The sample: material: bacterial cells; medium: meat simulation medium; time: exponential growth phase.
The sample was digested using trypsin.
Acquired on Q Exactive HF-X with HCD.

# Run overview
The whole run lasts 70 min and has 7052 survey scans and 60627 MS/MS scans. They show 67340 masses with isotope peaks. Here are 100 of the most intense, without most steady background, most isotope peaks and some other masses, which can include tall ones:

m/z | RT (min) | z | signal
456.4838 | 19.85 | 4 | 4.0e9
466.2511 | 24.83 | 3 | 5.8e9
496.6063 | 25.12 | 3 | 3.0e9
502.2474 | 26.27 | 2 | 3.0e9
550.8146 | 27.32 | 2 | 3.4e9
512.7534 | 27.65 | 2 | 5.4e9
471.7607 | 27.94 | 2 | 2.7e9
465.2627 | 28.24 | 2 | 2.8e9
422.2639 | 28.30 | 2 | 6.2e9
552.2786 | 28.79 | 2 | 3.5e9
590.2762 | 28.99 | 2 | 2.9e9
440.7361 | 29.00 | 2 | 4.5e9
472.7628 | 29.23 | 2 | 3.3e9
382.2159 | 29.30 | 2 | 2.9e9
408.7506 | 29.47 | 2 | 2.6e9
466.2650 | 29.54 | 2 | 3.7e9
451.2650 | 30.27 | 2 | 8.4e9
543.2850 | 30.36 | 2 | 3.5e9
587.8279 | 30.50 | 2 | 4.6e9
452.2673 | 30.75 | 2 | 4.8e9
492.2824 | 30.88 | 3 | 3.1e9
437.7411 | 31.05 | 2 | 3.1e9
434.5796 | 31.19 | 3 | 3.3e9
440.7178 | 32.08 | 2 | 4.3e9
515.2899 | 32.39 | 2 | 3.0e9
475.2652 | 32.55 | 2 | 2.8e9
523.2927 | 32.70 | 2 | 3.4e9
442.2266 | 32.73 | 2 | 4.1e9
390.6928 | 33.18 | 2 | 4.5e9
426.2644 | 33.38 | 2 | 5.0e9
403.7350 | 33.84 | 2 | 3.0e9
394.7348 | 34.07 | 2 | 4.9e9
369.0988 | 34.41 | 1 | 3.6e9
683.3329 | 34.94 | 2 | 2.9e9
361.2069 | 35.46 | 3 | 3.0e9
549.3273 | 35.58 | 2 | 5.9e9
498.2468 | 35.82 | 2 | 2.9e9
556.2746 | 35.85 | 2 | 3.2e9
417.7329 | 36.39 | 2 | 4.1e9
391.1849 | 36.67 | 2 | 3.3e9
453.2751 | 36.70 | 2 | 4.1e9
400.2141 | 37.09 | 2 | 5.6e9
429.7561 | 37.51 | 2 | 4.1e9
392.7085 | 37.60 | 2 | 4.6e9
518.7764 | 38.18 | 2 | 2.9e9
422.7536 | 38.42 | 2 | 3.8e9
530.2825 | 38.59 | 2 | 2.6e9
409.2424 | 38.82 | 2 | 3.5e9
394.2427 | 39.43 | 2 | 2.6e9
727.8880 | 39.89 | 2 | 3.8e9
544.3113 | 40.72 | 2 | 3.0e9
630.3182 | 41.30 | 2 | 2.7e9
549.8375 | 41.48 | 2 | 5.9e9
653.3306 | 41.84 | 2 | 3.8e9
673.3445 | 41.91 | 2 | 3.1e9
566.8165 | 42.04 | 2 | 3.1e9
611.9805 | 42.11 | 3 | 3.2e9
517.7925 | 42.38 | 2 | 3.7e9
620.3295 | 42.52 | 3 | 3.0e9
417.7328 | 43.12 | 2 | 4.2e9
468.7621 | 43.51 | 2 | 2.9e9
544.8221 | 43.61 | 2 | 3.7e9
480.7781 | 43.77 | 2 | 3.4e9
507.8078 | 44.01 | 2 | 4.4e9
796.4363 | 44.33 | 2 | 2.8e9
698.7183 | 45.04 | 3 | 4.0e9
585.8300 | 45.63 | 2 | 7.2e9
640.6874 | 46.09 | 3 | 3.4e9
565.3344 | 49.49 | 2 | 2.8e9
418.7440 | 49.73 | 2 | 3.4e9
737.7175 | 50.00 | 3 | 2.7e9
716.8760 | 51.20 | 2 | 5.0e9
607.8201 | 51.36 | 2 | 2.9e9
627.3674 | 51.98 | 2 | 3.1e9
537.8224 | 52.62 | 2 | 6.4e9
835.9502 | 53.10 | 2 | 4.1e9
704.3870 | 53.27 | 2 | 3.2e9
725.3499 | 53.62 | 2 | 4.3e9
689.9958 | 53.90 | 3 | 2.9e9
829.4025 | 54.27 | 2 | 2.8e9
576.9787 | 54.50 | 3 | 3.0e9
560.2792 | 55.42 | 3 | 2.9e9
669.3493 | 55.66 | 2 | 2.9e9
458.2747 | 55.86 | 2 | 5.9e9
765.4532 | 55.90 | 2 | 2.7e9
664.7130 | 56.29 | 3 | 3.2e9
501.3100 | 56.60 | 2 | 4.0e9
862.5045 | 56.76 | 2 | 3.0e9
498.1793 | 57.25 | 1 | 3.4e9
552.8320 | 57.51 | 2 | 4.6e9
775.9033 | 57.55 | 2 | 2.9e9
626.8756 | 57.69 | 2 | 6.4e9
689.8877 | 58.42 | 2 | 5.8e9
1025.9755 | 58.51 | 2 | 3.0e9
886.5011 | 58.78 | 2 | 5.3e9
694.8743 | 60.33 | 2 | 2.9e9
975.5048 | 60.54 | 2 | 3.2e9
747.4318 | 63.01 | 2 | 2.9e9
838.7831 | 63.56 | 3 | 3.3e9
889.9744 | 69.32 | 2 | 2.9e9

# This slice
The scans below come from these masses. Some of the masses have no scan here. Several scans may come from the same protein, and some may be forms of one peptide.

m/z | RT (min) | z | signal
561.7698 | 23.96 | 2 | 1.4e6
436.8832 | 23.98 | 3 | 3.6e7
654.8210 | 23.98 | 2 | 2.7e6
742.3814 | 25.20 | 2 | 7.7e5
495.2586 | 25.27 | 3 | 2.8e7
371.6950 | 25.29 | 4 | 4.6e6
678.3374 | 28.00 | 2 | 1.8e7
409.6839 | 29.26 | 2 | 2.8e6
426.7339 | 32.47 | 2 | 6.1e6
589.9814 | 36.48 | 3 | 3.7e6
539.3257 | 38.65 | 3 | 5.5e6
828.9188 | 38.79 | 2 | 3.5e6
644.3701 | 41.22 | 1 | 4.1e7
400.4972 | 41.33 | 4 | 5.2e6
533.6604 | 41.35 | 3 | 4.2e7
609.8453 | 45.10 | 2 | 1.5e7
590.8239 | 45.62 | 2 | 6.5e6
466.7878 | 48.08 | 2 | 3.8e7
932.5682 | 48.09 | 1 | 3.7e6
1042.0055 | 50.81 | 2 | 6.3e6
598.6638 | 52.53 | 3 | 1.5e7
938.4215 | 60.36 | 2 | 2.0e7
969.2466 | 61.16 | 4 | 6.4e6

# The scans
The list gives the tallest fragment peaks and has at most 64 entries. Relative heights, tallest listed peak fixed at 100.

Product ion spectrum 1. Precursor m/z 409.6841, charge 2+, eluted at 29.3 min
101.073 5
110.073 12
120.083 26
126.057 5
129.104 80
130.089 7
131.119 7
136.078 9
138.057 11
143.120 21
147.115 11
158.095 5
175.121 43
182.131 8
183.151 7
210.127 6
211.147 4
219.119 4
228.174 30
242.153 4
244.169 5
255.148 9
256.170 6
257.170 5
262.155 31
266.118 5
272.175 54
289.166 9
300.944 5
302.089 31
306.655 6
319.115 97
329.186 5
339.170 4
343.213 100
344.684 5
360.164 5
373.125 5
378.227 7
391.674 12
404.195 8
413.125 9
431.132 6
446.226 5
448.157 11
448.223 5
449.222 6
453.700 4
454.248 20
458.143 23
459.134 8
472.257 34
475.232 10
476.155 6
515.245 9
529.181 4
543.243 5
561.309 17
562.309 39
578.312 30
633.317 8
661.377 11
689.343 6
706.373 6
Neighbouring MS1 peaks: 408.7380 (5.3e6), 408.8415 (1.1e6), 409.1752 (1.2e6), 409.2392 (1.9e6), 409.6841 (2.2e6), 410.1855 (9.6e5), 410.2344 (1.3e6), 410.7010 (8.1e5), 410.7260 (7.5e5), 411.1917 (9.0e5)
Candidates, best first: unidentified

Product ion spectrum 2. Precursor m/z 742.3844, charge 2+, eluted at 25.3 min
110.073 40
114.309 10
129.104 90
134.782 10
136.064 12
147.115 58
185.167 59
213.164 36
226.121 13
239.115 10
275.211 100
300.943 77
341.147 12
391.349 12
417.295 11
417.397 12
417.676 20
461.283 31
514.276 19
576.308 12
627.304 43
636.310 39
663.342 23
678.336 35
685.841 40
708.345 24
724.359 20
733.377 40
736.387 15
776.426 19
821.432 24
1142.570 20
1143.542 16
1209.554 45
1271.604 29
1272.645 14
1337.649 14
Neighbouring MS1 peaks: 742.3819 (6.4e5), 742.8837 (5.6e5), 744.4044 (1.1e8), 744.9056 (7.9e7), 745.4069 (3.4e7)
Candidates, best first:
#1 IVEDNHLSDADKK [near certain]
Source protein: ABC transporter ATP-binding protein (KIJ07_03200, A0ABS7V236)
What each peak is: 275.211 = y2, 129.104 = y1-H2O, 185.167 = a2, 147.115 = y1, 1209.554 = b11, 627.304 = y11-H2O++, 733.377 = parent-H2O++, 685.841 = y12++, 110.073 = imm. H, 636.310 = y11++, 213.164 = b2, 461.283 = y4, 1271.604 = y11, 708.345 = b6, 821.432 = b7, 663.342 = y6, 1142.570 = y10, 776.426 = y7, 514.276 = y9++, 1337.649 = b12, 576.308 = y5

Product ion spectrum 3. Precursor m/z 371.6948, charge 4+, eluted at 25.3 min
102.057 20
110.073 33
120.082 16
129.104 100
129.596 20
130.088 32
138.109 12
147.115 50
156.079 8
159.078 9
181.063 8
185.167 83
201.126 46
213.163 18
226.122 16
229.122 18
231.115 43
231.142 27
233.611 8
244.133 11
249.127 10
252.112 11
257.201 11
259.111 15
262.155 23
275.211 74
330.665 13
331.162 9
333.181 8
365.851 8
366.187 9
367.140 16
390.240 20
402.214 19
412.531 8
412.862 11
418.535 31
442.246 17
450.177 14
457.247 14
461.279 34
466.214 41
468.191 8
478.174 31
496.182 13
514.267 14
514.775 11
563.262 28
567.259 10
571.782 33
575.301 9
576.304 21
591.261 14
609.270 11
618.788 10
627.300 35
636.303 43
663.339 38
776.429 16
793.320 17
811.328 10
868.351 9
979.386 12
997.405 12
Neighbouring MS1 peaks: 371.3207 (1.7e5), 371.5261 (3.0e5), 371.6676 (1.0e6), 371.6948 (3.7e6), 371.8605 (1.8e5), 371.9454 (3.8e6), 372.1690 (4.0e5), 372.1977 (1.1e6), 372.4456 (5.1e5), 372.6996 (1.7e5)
Same neutral mass as scan 2, in a different charge state and at about the same time. Shared peaks include that scan's y1, y2, y4, y5, y6, y7, y9++ and y11++.
Candidates, best first:
#1 IVEDNHLSDADKK [near certain]
Source protein: ABC transporter ATP-binding protein (KIJ07_03200, A0ABS7V236)
What each peak is: 129.104 = y1-H2O, 185.167 = a2, 275.211 = y2, 147.115 = y1, 201.126 = int(LS), 636.303 = y11++, 663.339 = y6, 627.300 = y11-H2O++, 461.279 = y4, 110.073 = imm. H, 571.782 = y10++, 130.088 = y1-NH3, 231.142 = y4++, 576.304 = y5, 129.596 = y2-NH3++, 390.240 = y3, 102.057 = imm. E, 402.214 = b7-H2O++, 213.163 = b2, 229.122 = int(VE), 776.429 = y7, 367.140 = int(DNH), 457.247 = y8++, 514.267 = y9++, 496.182 = int(EDNH), 138.109 = y2++, 244.133 = int(DK), 257.201 = y2-H2O, 252.112 = int(NH)

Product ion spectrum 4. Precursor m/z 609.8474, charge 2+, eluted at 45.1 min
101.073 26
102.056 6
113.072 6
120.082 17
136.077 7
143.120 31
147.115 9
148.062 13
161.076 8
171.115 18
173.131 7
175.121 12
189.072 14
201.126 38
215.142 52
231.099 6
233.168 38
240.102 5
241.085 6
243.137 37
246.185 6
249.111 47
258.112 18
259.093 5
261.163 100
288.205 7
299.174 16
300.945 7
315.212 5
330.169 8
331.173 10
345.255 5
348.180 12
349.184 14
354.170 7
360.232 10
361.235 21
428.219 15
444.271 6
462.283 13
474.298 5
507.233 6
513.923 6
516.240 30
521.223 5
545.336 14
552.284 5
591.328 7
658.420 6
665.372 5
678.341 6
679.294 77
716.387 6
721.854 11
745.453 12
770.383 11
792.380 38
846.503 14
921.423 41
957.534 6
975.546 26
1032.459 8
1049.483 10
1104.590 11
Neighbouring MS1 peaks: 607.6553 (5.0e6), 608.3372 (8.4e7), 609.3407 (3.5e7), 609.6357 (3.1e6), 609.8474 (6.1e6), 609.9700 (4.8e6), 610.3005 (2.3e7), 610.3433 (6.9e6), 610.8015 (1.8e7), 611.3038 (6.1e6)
Candidates, best first: no peptide assigned

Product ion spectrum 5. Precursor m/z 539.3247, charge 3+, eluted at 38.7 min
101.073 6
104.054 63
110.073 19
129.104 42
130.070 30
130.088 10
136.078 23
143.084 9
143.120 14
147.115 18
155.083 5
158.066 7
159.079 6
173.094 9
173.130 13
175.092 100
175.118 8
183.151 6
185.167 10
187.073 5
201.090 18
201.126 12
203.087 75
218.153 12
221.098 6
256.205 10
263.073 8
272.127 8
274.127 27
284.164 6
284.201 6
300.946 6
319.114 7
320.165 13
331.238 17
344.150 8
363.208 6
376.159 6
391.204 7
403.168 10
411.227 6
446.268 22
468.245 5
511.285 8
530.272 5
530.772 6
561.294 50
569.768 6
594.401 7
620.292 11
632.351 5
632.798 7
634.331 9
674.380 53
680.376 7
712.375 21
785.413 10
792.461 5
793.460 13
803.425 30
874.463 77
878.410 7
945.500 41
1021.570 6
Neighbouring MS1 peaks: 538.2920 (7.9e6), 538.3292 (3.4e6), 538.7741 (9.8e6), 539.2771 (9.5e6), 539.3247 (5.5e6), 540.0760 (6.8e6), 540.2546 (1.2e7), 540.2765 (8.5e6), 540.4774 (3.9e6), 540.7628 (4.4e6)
Candidates, best first: unassigned

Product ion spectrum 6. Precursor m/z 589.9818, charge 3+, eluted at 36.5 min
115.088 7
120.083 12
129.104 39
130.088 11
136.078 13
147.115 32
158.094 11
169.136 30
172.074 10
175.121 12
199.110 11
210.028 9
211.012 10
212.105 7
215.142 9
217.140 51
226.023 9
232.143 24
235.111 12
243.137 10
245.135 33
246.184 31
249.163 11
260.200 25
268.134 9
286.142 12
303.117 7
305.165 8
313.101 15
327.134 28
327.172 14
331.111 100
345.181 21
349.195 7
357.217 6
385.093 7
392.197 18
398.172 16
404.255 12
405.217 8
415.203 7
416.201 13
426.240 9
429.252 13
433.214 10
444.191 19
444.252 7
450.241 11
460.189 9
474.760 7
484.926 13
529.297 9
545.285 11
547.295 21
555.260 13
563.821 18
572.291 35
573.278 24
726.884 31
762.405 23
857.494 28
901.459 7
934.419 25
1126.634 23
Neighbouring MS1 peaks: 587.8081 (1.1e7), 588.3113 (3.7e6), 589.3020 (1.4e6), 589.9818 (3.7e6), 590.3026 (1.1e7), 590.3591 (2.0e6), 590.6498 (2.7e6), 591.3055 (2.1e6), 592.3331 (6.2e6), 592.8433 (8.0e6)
Candidates, best first:
#1 IMAPNDPATPENTLRK [very likely]
Source protein: Chorismate synthase (aroC, A0AB35G0Z4)
What each peak is: 217.140 = a2, 129.104 = y1-H2O, 245.135 = b2, 147.115 = y1, 726.884 = y13++, 857.494 = y7, 327.134 = int(PND), 762.405 = y14++, 1126.634 = y10, 563.821 = y10++, 398.172 = int(APND), 429.252 = y7++, 484.926 = y13+++, 130.088 = y1-NH3

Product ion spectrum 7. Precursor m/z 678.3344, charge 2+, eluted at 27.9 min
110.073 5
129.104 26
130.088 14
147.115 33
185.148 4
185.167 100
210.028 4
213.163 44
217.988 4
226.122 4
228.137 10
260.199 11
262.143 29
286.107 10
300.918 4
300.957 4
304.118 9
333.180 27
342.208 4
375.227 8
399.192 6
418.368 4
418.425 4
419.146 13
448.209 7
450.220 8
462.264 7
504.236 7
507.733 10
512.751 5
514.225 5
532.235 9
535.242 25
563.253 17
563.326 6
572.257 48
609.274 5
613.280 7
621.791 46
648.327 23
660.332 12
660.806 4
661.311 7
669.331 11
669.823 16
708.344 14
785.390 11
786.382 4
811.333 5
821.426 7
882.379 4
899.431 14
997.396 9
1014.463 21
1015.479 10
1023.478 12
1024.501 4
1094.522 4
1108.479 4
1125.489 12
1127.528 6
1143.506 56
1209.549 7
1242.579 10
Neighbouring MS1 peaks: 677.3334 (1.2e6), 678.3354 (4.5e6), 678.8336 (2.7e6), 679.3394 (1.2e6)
Compared with scan 3, this peptide measures about 128.10 Da lighter. The peaks in common include scan 3's b2 and y1. Shifted by that mass: that scan's y3 to 262.143 (y2 here), y4 to 333.180 (y3 here), y5 to 448.209 (y4 here), y6 to 535.242 (y5 here), y7 to 648.327 (y6 here).
Candidates, best first:
#1 IVEDNHLSDADK [near certain]
Source protein: ABC transporter ATP-binding protein (KIJ07_03200, A0ABS7V236)
What each peak is: 185.167 = a2, 1143.506 = y10, 572.257 = y10++, 621.791 = y11++, 213.163 = b2, 147.115 = y1, 262.143 = y2, 333.180 = y3, 129.104 = y1-H2O, 535.242 = y5, 648.327 = y6, 1014.463 = y9, 563.253 = y10-H2O++, 669.823 = parent-NH3++, 899.431 = y8, 708.344 = b6, 130.088 = y1-NH3, 1023.478 = b9, 1125.489 = y10-H2O, 785.390 = y7, 669.331 = parent-H2O++, 507.733 = y9++, 1242.579 = y11, 450.220 = y8++, 1209.549 = b11, 821.426 = b7, 448.209 = y4, 613.280 = y11-NH3++, 110.073 = imm. H, 1094.522 = b10, 342.208 = b3

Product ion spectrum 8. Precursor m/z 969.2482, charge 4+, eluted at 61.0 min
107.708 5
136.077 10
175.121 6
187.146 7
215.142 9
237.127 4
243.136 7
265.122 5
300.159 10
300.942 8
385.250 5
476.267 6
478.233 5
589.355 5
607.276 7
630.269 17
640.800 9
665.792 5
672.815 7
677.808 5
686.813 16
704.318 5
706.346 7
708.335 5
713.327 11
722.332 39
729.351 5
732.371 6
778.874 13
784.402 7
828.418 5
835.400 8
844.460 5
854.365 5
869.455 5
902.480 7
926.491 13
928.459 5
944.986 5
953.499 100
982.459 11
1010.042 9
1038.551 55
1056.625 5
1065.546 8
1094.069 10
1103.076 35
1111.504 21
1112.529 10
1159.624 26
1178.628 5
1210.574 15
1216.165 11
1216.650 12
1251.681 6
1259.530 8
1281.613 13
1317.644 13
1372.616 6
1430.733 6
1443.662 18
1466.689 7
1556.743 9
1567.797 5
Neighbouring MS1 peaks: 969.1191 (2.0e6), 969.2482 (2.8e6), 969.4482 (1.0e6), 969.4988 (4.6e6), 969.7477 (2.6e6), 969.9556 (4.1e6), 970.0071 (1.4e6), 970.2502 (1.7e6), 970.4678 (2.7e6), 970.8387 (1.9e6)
Candidates, best first:
#1 YTTAGESHGPEEIAIIEGIPAGLHITQEDINEELAR [very likely]
Source protein: Chorismate synthase (aroC, A0AB35G0Z4)
What each peak is: 953.499 = y17++, 1038.551 = y19++, 722.332 = b14++, 1103.076 = y20++, 1159.624 = y21++, 1443.662 = b14, 630.269 = b12++, 686.813 = b13++, 778.874 = b15++, 1317.644 = y11, 713.327 = b14-H2O++, 1216.165 = y22++, 300.159 = int(IEG), 136.077 = imm. Y, 1094.069 = y20-H2O++, 1010.042 = y18++, 1556.743 = b15, 1259.530 = b12, 784.402 = y13++, 243.136 = int(EI), 1430.733 = y12, 476.267 = int(PAGLH), 1372.616 = b13, 1251.681 = y23++, 175.121 = y1, 869.455 = y15++, 677.808 = b13-H2O++, 265.122 = b2, 944.986 = y17-NH3++, 844.460 = y7, 1567.797 = y13, 928.459 = b18++, 589.355 = int(PAGLHI), 237.127 = a2
Probable second peptide in the scan: TLEEGQAVEFEVETSDR (2+, m/z 969.96): 215.142 = b2, 478.233 = y4, 607.276 = y5, 706.346 = y6, 729.351 = b7, 828.418 = b8, 982.459 = y8, 1111.504 = y9, 1210.574 = y10, 1281.613 = y11, 1466.689 = y13

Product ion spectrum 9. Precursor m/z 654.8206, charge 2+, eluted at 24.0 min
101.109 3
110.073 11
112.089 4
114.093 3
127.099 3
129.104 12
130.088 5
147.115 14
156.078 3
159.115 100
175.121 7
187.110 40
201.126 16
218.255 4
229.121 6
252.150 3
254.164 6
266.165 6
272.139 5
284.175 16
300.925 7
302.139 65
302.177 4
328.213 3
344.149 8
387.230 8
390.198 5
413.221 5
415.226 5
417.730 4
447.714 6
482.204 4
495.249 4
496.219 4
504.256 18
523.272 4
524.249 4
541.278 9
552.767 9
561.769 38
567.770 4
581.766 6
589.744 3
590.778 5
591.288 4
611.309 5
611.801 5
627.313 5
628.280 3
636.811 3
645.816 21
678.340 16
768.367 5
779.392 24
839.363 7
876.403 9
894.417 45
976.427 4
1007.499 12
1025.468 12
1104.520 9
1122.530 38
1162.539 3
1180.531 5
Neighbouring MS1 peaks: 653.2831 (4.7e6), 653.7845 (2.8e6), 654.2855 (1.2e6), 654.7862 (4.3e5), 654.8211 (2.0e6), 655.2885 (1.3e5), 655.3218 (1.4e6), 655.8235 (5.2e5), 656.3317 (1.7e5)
Candidates, best first:
#1 SVDIDTHQEHK [near certain]
Source protein: Chorismate synthase (aroC, A0AB35G0Z4)
What each peak is: 159.115 = a2, 302.139 = b3, 894.417 = y7, 187.110 = b2, 561.769 = y9++, 1122.530 = y9, 779.392 = y6, 645.816 = parent-H2O++, 504.256 = y8++, 678.340 = y5, 201.126 = int(DI-CO), 284.175 = y2, 147.115 = y1, 1007.499 = y8, 1025.468 = b9, 129.104 = y1-H2O, 110.073 = imm. H, 541.278 = y4, 1104.520 = y9-H2O, 552.767 = y9-H2O++, 876.403 = y7-H2O, 344.149 = int(DID), 387.230 = a4, 266.165 = y2-H2O, 229.121 = int(DI), 581.766 = b10++, 447.714 = y7++, 413.221 = y3, 611.309 = y10++, 390.198 = y6++, 768.367 = b7, 130.088 = y1-NH3, 415.226 = b4, 523.272 = y4-H2O, 495.249 = y8-H2O++, 524.249 = y4-NH3, 496.219 = int(THQE), 482.204 = int(DTHQ), 101.109 = imm. K, 1162.539 = b10

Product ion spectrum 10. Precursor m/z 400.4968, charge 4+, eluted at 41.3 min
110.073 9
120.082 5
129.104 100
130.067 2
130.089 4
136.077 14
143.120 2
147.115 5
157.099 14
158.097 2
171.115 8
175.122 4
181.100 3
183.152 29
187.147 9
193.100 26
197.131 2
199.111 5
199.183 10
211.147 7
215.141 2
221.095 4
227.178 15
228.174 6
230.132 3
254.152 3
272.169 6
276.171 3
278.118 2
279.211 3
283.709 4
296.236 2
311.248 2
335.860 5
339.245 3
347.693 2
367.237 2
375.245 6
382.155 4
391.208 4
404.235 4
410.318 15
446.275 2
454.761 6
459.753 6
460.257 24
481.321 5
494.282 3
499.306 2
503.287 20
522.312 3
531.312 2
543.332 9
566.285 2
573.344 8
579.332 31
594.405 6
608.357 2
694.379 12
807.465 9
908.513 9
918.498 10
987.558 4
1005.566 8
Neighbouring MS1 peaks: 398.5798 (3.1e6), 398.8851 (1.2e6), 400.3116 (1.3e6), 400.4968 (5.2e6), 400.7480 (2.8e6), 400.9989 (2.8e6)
Candidates, best first:
#1 GVVKPIPTLYRPMK [near certain]
Source protein: Chorismate synthase (aroC, A0AB35G0Z4)
What each peak is: 129.104 = a2, 183.152 = int(PI-CO), 503.287 = y8++, 136.077 = imm. Y, 157.099 = b2, 694.379 = y5, 807.465 = y6, 908.513 = y7, 187.147 = int(TL-CO), 171.115 = int(PT-CO), 1005.566 = y8, 211.147 = int(PI), 594.405 = b6, 228.174 = a3, 454.761 = y7++, 481.321 = b5, 147.115 = y1, 199.111 = int(PT), 335.860 = y8+++, 404.235 = y6++, 987.558 = y8-H2O, 130.089 = y1-NH3, 494.282 = y8-H2O++, 339.245 = int(KPI), 181.100 = int(PT-H2O), 215.141 = int(TL), 531.312 = y4, 367.237 = b4-NH3, 197.131 = int(TL-H2O), 347.693 = y5++, 608.357 = y10++

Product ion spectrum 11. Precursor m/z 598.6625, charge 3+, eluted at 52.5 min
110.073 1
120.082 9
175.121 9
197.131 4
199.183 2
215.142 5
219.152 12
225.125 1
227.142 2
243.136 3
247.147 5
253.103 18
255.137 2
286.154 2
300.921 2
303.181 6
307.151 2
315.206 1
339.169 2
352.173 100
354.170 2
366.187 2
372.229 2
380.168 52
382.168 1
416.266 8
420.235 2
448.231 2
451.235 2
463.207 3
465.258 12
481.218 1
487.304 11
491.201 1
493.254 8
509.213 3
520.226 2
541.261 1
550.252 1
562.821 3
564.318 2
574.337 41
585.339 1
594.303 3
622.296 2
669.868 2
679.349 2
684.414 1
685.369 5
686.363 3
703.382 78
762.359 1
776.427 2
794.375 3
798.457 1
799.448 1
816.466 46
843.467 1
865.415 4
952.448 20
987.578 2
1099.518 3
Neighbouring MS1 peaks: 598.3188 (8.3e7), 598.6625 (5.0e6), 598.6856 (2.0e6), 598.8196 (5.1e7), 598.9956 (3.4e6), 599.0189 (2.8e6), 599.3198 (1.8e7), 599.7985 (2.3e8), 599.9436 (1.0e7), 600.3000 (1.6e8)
Candidates, best first:
#1 EINVDVHGFVVNVGPAK [very likely]
Source protein: Chorismate synthase (aroC, A0AB35G0Z4)
What each peak is: 120.082 = imm. F, 215.142 = a2, 562.821 = y11++, 243.136 = b2, 339.169 = b3-H2O, 669.868 = y13++, 776.427 = y15++, 987.578 = y10, 372.229 = y4, 585.339 = y6, 110.073 = imm. H, 315.206 = y3, 225.125 = b2-H2O, 684.414 = y7

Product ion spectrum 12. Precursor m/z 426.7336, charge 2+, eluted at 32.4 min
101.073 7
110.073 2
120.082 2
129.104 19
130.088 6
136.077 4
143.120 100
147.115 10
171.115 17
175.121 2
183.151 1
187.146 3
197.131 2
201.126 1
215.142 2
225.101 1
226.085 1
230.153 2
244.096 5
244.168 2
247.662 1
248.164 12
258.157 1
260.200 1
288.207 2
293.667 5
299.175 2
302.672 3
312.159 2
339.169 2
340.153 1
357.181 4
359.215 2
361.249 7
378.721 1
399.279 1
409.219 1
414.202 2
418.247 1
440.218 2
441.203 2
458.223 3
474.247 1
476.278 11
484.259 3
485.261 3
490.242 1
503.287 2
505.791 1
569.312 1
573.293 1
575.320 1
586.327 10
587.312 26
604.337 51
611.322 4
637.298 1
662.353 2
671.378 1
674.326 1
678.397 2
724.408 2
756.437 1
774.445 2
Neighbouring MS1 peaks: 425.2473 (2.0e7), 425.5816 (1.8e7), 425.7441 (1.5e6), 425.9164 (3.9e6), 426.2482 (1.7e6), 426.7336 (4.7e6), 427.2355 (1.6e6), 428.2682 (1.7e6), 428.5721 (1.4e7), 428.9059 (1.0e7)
Candidates, best first:
#1 KTM[+15.9949]DLTK [very likely]
Source protein: DUF4097 domain-containing protein (CKN69_12810, A0A5F0MD39, Carnobacterium divergens)
What each peak is: 129.104 = y1-H2O, 248.164 = y2, 476.278 = y4, 147.115 = y1, 361.249 = y3, 130.088 = y1-NH3, 230.153 = b2, 312.159 = y5++

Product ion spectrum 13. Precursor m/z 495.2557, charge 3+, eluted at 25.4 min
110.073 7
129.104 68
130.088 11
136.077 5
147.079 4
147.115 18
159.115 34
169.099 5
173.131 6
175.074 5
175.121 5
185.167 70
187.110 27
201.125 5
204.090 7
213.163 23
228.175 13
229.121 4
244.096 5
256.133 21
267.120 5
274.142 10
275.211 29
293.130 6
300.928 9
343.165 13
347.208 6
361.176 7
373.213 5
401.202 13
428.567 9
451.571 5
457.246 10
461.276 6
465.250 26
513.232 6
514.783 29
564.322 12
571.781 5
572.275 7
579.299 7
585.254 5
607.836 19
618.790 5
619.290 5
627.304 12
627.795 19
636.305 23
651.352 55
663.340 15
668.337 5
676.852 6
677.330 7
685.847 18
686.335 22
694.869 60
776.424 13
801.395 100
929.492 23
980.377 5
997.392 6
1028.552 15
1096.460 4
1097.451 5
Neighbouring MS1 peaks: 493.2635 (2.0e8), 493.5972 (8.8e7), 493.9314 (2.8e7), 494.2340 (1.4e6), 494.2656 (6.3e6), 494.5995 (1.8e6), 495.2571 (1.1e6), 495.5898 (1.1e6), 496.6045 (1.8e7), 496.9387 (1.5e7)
Same neutral mass as scan 3, in a different charge state and at about the same time. Recurring here: that scan's y1, y2, y4, y6, y7, y8++, y10++ and y11++.
Candidates, best first:
#1 IVEDNHLSDADKK [near certain]
Source protein: ABC transporter ATP-binding protein (KIJ07_03200, A0ABS7V236)
What each peak is: 185.167 = a2, 129.104 = y1-H2O, 275.211 = y2, 187.110 = y3-NH3++, 213.163 = b2, 636.305 = y11++, 627.795 = y11-NH3++, 147.115 = y1, 663.340 = y6, 776.424 = y7, 627.304 = y11-H2O++, 130.088 = y1-NH3, 457.246 = y8++, 677.330 = y12-NH3++, 110.073 = imm. H, 461.276 = y4, 373.213 = y3-NH3, 571.781 = y10++

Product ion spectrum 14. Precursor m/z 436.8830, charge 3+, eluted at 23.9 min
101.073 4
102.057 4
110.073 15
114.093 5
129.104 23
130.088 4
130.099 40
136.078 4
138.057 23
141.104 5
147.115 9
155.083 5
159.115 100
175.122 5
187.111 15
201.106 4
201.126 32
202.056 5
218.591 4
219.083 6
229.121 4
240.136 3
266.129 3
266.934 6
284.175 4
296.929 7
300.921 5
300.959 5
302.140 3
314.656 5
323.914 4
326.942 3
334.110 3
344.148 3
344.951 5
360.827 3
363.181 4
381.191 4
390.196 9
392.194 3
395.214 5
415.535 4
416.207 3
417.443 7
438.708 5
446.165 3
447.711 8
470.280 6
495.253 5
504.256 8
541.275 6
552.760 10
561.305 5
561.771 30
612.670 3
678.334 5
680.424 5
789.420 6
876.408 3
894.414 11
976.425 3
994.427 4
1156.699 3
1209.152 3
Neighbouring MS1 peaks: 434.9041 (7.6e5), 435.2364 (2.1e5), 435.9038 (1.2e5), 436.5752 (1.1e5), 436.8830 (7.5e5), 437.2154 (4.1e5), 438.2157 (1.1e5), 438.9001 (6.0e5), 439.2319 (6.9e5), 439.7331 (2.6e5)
The same neutral mass as scan 9, at another charge and at about the same time. The peaks in common include scan 9's y2, y4, y5, y6++, y7, y7++, y8++ and y9++.
Candidates, best first:
#1 SVDIDTHQEHK [near certain]
Source protein: Chorismate synthase (aroC, A0AB35G0Z4)
What each peak is: 159.115 = a2, 201.126 = int(DI-CO), 561.771 = y9++, 129.104 = y1-H2O, 187.111 = b2, 110.073 = imm. H, 894.414 = y7, 552.760 = y9-H2O++, 390.196 = y6++, 147.115 = y1, 447.711 = y7++, 504.256 = y8++, 541.275 = y4, 438.708 = y7-H2O++, 678.334 = y5, 395.214 = y3-H2O, 495.253 = y8-H2O++, 101.073 = imm. Q, 229.121 = int(DI), 381.191 = y6-H2O++, 284.175 = y2, 130.088 = y1-NH3, 102.057 = imm. E, 876.408 = y7-H2O, 344.148 = int(DID), 266.129 = int(HQ), 302.140 = b3

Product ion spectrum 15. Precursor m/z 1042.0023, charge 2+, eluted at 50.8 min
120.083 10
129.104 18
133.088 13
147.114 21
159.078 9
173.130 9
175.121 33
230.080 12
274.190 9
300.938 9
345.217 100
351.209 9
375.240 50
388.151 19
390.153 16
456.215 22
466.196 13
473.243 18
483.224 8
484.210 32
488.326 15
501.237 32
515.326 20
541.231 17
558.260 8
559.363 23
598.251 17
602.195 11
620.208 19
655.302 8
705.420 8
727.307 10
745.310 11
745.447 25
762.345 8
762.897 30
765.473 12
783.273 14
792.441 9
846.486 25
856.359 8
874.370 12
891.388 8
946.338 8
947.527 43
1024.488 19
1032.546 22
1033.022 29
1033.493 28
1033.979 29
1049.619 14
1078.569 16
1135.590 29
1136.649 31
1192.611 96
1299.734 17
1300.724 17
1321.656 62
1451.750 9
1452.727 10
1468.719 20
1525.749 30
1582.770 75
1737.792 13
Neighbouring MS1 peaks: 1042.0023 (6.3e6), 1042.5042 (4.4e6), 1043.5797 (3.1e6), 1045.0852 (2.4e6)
Candidates, best first:
#1 GTDNLGGFEGGMTTGEAITVR [near certain]
Source protein: Chorismate synthase (aroC, A0AB35G0Z4)
What each peak is: 1192.611 = y12, 1582.770 = y16, 1321.656 = y13, 375.240 = y3, 947.527 = y9, 175.121 = y1, 501.237 = b5, 484.210 = b5-NH3, 1525.749 = y15, 1135.590 = y11, 1033.493 = parent-NH3++, 846.486 = y8, 559.363 = y5, 1468.719 = y14, 388.151 = b4, 473.243 = a5, 598.251 = b7-NH3, 541.231 = b6-NH3, 1078.569 = y10, 488.326 = y4, 874.370 = b9-NH3, 230.080 = int(DN), 120.083 = imm. F, 274.190 = y2, 159.078 = b2, 483.224 = b5-H2O, 558.260 = b6, 762.345 = b8, 891.388 = b9

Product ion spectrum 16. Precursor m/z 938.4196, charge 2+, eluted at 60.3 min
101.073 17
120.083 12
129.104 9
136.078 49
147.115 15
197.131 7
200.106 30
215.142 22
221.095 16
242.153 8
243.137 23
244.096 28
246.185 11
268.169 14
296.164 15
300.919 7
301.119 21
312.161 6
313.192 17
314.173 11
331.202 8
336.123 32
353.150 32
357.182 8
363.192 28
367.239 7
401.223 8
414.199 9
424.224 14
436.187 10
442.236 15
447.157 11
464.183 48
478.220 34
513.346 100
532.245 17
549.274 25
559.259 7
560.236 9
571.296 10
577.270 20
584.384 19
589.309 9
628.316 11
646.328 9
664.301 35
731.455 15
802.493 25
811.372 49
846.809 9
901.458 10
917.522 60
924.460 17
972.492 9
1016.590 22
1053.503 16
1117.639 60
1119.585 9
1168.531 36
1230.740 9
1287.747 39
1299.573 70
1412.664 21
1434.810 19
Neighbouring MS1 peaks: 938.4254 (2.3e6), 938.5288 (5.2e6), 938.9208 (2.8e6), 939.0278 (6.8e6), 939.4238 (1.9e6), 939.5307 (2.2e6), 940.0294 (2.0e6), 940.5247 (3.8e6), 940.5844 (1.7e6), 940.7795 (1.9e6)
Candidates, best first:
#1 YGDQIMDEIFWDSEK [near certain]
Source protein: Chorismate synthase (aroC, A0AB35G0Z4)
What each peak is: 1299.573 = y10, 811.372 = y6, 136.078 = imm. Y, 464.183 = b4, 1168.531 = y9, 664.301 = y5, 478.220 = y4, 336.123 = b3, 363.192 = y3, 549.274 = a5, 301.119 = int(GDQ), 1412.664 = y11, 577.270 = b5, 101.073 = imm. Q, 924.460 = y7, 221.095 = b2, 1053.503 = y8, 147.115 = y1, 120.083 = imm. F, 447.157 = b4-NH3, 436.187 = a4, 129.104 = y1-H2O, 357.182 = int(DQI), 559.259 = b5-H2O

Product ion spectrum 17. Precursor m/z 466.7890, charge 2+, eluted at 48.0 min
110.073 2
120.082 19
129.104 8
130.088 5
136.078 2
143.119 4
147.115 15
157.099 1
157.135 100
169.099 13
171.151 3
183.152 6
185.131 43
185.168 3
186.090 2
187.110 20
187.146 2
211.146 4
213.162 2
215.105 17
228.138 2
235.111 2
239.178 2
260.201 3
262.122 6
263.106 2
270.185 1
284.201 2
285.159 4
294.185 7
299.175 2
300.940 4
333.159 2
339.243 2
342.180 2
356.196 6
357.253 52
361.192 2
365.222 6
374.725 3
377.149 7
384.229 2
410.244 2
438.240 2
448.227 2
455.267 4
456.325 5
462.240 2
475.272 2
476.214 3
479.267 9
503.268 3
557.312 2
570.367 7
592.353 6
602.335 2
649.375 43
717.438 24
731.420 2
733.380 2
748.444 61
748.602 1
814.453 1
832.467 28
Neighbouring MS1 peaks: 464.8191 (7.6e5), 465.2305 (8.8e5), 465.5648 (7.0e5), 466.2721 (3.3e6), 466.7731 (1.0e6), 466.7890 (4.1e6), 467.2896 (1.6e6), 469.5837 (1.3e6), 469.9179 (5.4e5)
Candidates, best first:
#1 AIVGINAFK [near certain]
Source protein: Chorismate synthase (aroC, A0AB35G0Z4)
What each peak is: 157.135 = a2, 748.444 = y7, 649.375 = y6, 185.131 = b2, 120.082 = imm. F, 147.115 = y1, 479.267 = y4, 129.104 = y1-H2O, 294.185 = y2, 592.353 = y5, 356.196 = int(GINA), 365.222 = y3, 130.088 = y1-NH3, 285.159 = int(GIN), 185.168 = int(IV-CO), 374.725 = y7++, 462.240 = y4-NH3, 731.420 = y7-NH3, 213.162 = int(IV), 333.159 = int(NAF), 284.201 = b3, 384.229 = int(VGIN), 299.175 = int(INA), 186.090 = int(NA), 228.138 = int(IN), 270.185 = int(IVG), 157.099 = int(VG)
Probable second peptide in the scan: VDFNVPIK (2+, m/z 466.27): 215.105 = b2, 260.201 = y2, 357.253 = y3, 456.325 = y4, 570.367 = y5, 717.438 = y6, 832.467 = y7

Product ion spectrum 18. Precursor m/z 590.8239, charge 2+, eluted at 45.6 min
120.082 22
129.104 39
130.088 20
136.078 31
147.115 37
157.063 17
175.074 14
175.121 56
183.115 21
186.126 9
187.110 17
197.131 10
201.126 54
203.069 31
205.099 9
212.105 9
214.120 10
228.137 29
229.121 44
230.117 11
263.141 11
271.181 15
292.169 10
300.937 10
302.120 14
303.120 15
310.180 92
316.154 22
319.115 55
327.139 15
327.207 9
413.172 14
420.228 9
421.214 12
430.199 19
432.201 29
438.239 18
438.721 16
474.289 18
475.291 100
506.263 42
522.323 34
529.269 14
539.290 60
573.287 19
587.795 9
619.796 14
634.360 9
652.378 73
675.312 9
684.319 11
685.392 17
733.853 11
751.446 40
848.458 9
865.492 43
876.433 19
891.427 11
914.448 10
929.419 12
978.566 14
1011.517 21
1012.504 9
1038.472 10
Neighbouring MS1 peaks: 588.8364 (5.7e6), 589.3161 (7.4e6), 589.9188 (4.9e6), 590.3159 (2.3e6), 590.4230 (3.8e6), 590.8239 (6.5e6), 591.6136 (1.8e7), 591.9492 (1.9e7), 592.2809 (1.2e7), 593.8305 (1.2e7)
Candidates, best first:
#1 SDLNVLTQYK [near certain]
Source protein: Chorismate synthase (aroC, A0AB35G0Z4)
What each peak is: 310.180 = y2, 652.378 = y5, 539.290 = y4, 865.492 = y7, 751.446 = y6, 129.104 = y1-H2O, 147.115 = y1, 136.078 = imm. Y, 203.069 = b2, 316.154 = b3, 130.088 = y1-NH3, 430.199 = b4, 438.239 = y3, 175.074 = a2, 978.566 = y8, 413.172 = b4-NH3, 529.269 = b5, 421.214 = y3-NH3, 292.169 = y2-H2O, 848.458 = y7-NH3, 420.228 = y3-H2O, 634.360 = y5-H2O, 327.207 = int(LNV)

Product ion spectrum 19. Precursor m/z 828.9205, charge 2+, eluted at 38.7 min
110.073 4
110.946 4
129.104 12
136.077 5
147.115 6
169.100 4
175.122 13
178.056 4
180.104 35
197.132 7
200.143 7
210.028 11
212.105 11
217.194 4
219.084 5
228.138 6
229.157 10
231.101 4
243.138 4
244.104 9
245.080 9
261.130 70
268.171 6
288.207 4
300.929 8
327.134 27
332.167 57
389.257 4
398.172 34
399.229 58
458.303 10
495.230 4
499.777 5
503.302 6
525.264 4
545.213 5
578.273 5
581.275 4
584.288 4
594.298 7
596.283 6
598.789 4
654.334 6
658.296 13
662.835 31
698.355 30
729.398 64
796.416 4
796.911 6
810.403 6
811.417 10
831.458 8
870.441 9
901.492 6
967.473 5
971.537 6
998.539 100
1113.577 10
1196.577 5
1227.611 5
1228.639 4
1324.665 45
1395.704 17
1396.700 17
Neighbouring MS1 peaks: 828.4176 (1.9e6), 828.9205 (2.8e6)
Candidates, best first:
#1 IM[+15.9949]APNDPATPENTLR isolated at M+1 [near certain]
Source protein: Chorismate synthase (aroC, A0AB35G0Z4)
What each peak is: 998.539 = y9, 261.130 = b2, 729.398 = y6, 332.167 = b3, 1324.665 = y12, 398.172 = int(APND), 662.835 = y12++, 698.355 = y13++, 327.134 = int(PND), 1396.700 = y13 iso1, 1395.704 = y13, 175.122 = y1, 658.296 = b6, 212.105 = int(PN), 1113.577 = y10, 197.132 = b2-CH4SO, 594.298 = b6-CH4SO, 901.492 = y8, 268.171 = b3-CH4SO, 503.302 = y4, 796.911 = parent-CH4SO++ iso1, 499.777 = y9++, 219.084 = int(M[+15.9949]A), 1227.611 = y11, 288.207 = y2, 495.230 = int(PNDPA), 796.416 = parent-CH4SO++, 169.100 = int(AP), 389.257 = y3

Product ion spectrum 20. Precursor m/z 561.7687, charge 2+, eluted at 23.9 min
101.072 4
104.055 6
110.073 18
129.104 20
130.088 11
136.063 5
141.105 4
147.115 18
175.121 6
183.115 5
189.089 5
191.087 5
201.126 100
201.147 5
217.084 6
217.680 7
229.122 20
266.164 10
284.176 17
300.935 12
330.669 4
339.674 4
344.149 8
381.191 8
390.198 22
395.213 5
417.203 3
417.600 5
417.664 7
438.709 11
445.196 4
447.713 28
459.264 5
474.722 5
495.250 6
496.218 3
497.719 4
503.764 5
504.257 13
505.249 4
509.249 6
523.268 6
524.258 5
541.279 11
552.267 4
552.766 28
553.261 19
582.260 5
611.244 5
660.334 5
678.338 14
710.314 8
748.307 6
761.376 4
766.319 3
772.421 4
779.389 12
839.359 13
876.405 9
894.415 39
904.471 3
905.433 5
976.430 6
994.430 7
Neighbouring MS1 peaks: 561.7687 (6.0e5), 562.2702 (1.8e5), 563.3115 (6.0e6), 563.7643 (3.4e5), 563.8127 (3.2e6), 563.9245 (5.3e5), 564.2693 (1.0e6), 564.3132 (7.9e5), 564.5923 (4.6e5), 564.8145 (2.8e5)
Compared with scan 9, the neutral mass is about 186.10 Da lighter. The two peak together, so the shorter may have broken off the longer in the ion source. Recurring here: that scan's y2, y4, y5, y6, y6++, y7, y7++ and y8++. Moved by the same mass: that scan's b4 to 229.122 (b2 here), b7 to 582.260 (b5 here), b9 to 839.359 (b7 here), b10 to 976.430 (b8 here).
Candidates, best first:
#1 DIDTHQEHK [near certain]
Source protein: Chorismate synthase (aroC, A0AB35G0Z4)
What each peak is: 201.126 = a2, 894.415 = y7, 552.766 = parent-H2O++, 447.713 = y7++, 390.198 = y6++, 229.122 = b2, 129.104 = y1-H2O, 553.261 = parent-NH3++, 110.073 = imm. H, 147.115 = y1, 284.176 = y2, 678.338 = y5, 504.257 = y8++, 839.359 = b7, 779.389 = y6, 438.709 = y7-H2O++, 130.088 = y1-NH3, 541.279 = y4, 266.164 = y2-H2O, 876.405 = y7-H2O, 710.314 = b6, 381.191 = y6-H2O++, 344.149 = b3, 976.430 = b8, 495.250 = y8-H2O++, 523.268 = y4-H2O, 217.084 = int(DT), 395.213 = y3-H2O, 189.089 = int(DT-CO), 582.260 = b5, 524.258 = y4-NH3, 660.334 = y5-H2O, 330.669 = y5-H2O++, 339.674 = y5++, 761.376 = y6-H2O, 101.072 = imm. Q, 445.196 = b4, 417.203 = a4, 496.218 = int(THQE)

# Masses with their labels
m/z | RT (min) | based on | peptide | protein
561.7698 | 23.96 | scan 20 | DIDTHQEHK | aroC
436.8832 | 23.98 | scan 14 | SVDIDTHQEHK | aroC
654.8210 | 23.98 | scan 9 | SVDIDTHQEHK | aroC
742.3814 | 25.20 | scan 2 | IVEDNHLSDADKK | ABC transporter ATP-binding protein (A0ABS7V236)
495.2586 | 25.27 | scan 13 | IVEDNHLSDADKK | ABC transporter ATP-binding protein (A0ABS7V236)
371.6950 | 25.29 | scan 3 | IVEDNHLSDADKK | ABC transporter ATP-binding protein (A0ABS7V236)
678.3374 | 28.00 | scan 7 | IVEDNHLSDADK | ABC transporter ATP-binding protein (A0ABS7V236)
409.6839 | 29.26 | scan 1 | not assigned | -
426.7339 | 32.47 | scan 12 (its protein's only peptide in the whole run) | KTM[+15.9949]DLTK | DUF4097 domain-containing protein (A0A5F0MD39) (rests on one peptide)
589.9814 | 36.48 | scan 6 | IMAPNDPATPENTLRK | aroC
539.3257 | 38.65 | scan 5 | not assigned | -
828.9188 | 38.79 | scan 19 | IM[+15.9949]APNDPATPENTLR isolated at M+1 | aroC
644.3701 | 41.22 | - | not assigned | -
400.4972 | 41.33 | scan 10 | GVVKPIPTLYRPMK | aroC
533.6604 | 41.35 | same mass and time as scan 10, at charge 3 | GVVKPIPTLYRPMK | aroC
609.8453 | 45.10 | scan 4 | not assigned | -
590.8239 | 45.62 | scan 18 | SDLNVLTQYK | aroC
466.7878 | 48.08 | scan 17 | AIVGINAFK | aroC
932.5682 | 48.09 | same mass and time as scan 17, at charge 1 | AIVGINAFK | aroC
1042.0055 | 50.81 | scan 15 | GTDNLGGFEGGMTTGEAITVR | aroC
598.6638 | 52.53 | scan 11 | EINVDVHGFVVNVGPAK | aroC
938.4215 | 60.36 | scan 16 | YGDQIMDEIFWDSEK | aroC
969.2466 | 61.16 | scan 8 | YTTAGESHGPEEIAIIEGIPAGLHITQEDINEELAR | aroC

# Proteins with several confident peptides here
- Scans 2, 3, 7 and 13: 2 peptides of ABC transporter ATP-binding protein (KIJ07_03200, A0ABS7V236). These scans cover residues 314-326 of its 365 residues.
- Scans 6, 8, 9, 10, 11, 14, 15, 16, 17, 18, 19 and 20: 11 peptides of Chorismate synthase (aroC, A0AB35G0Z4). These scans cover residues 3-38, 87-102, 153-179, 250-258, 272-286 and 291-336 of its 392 residues.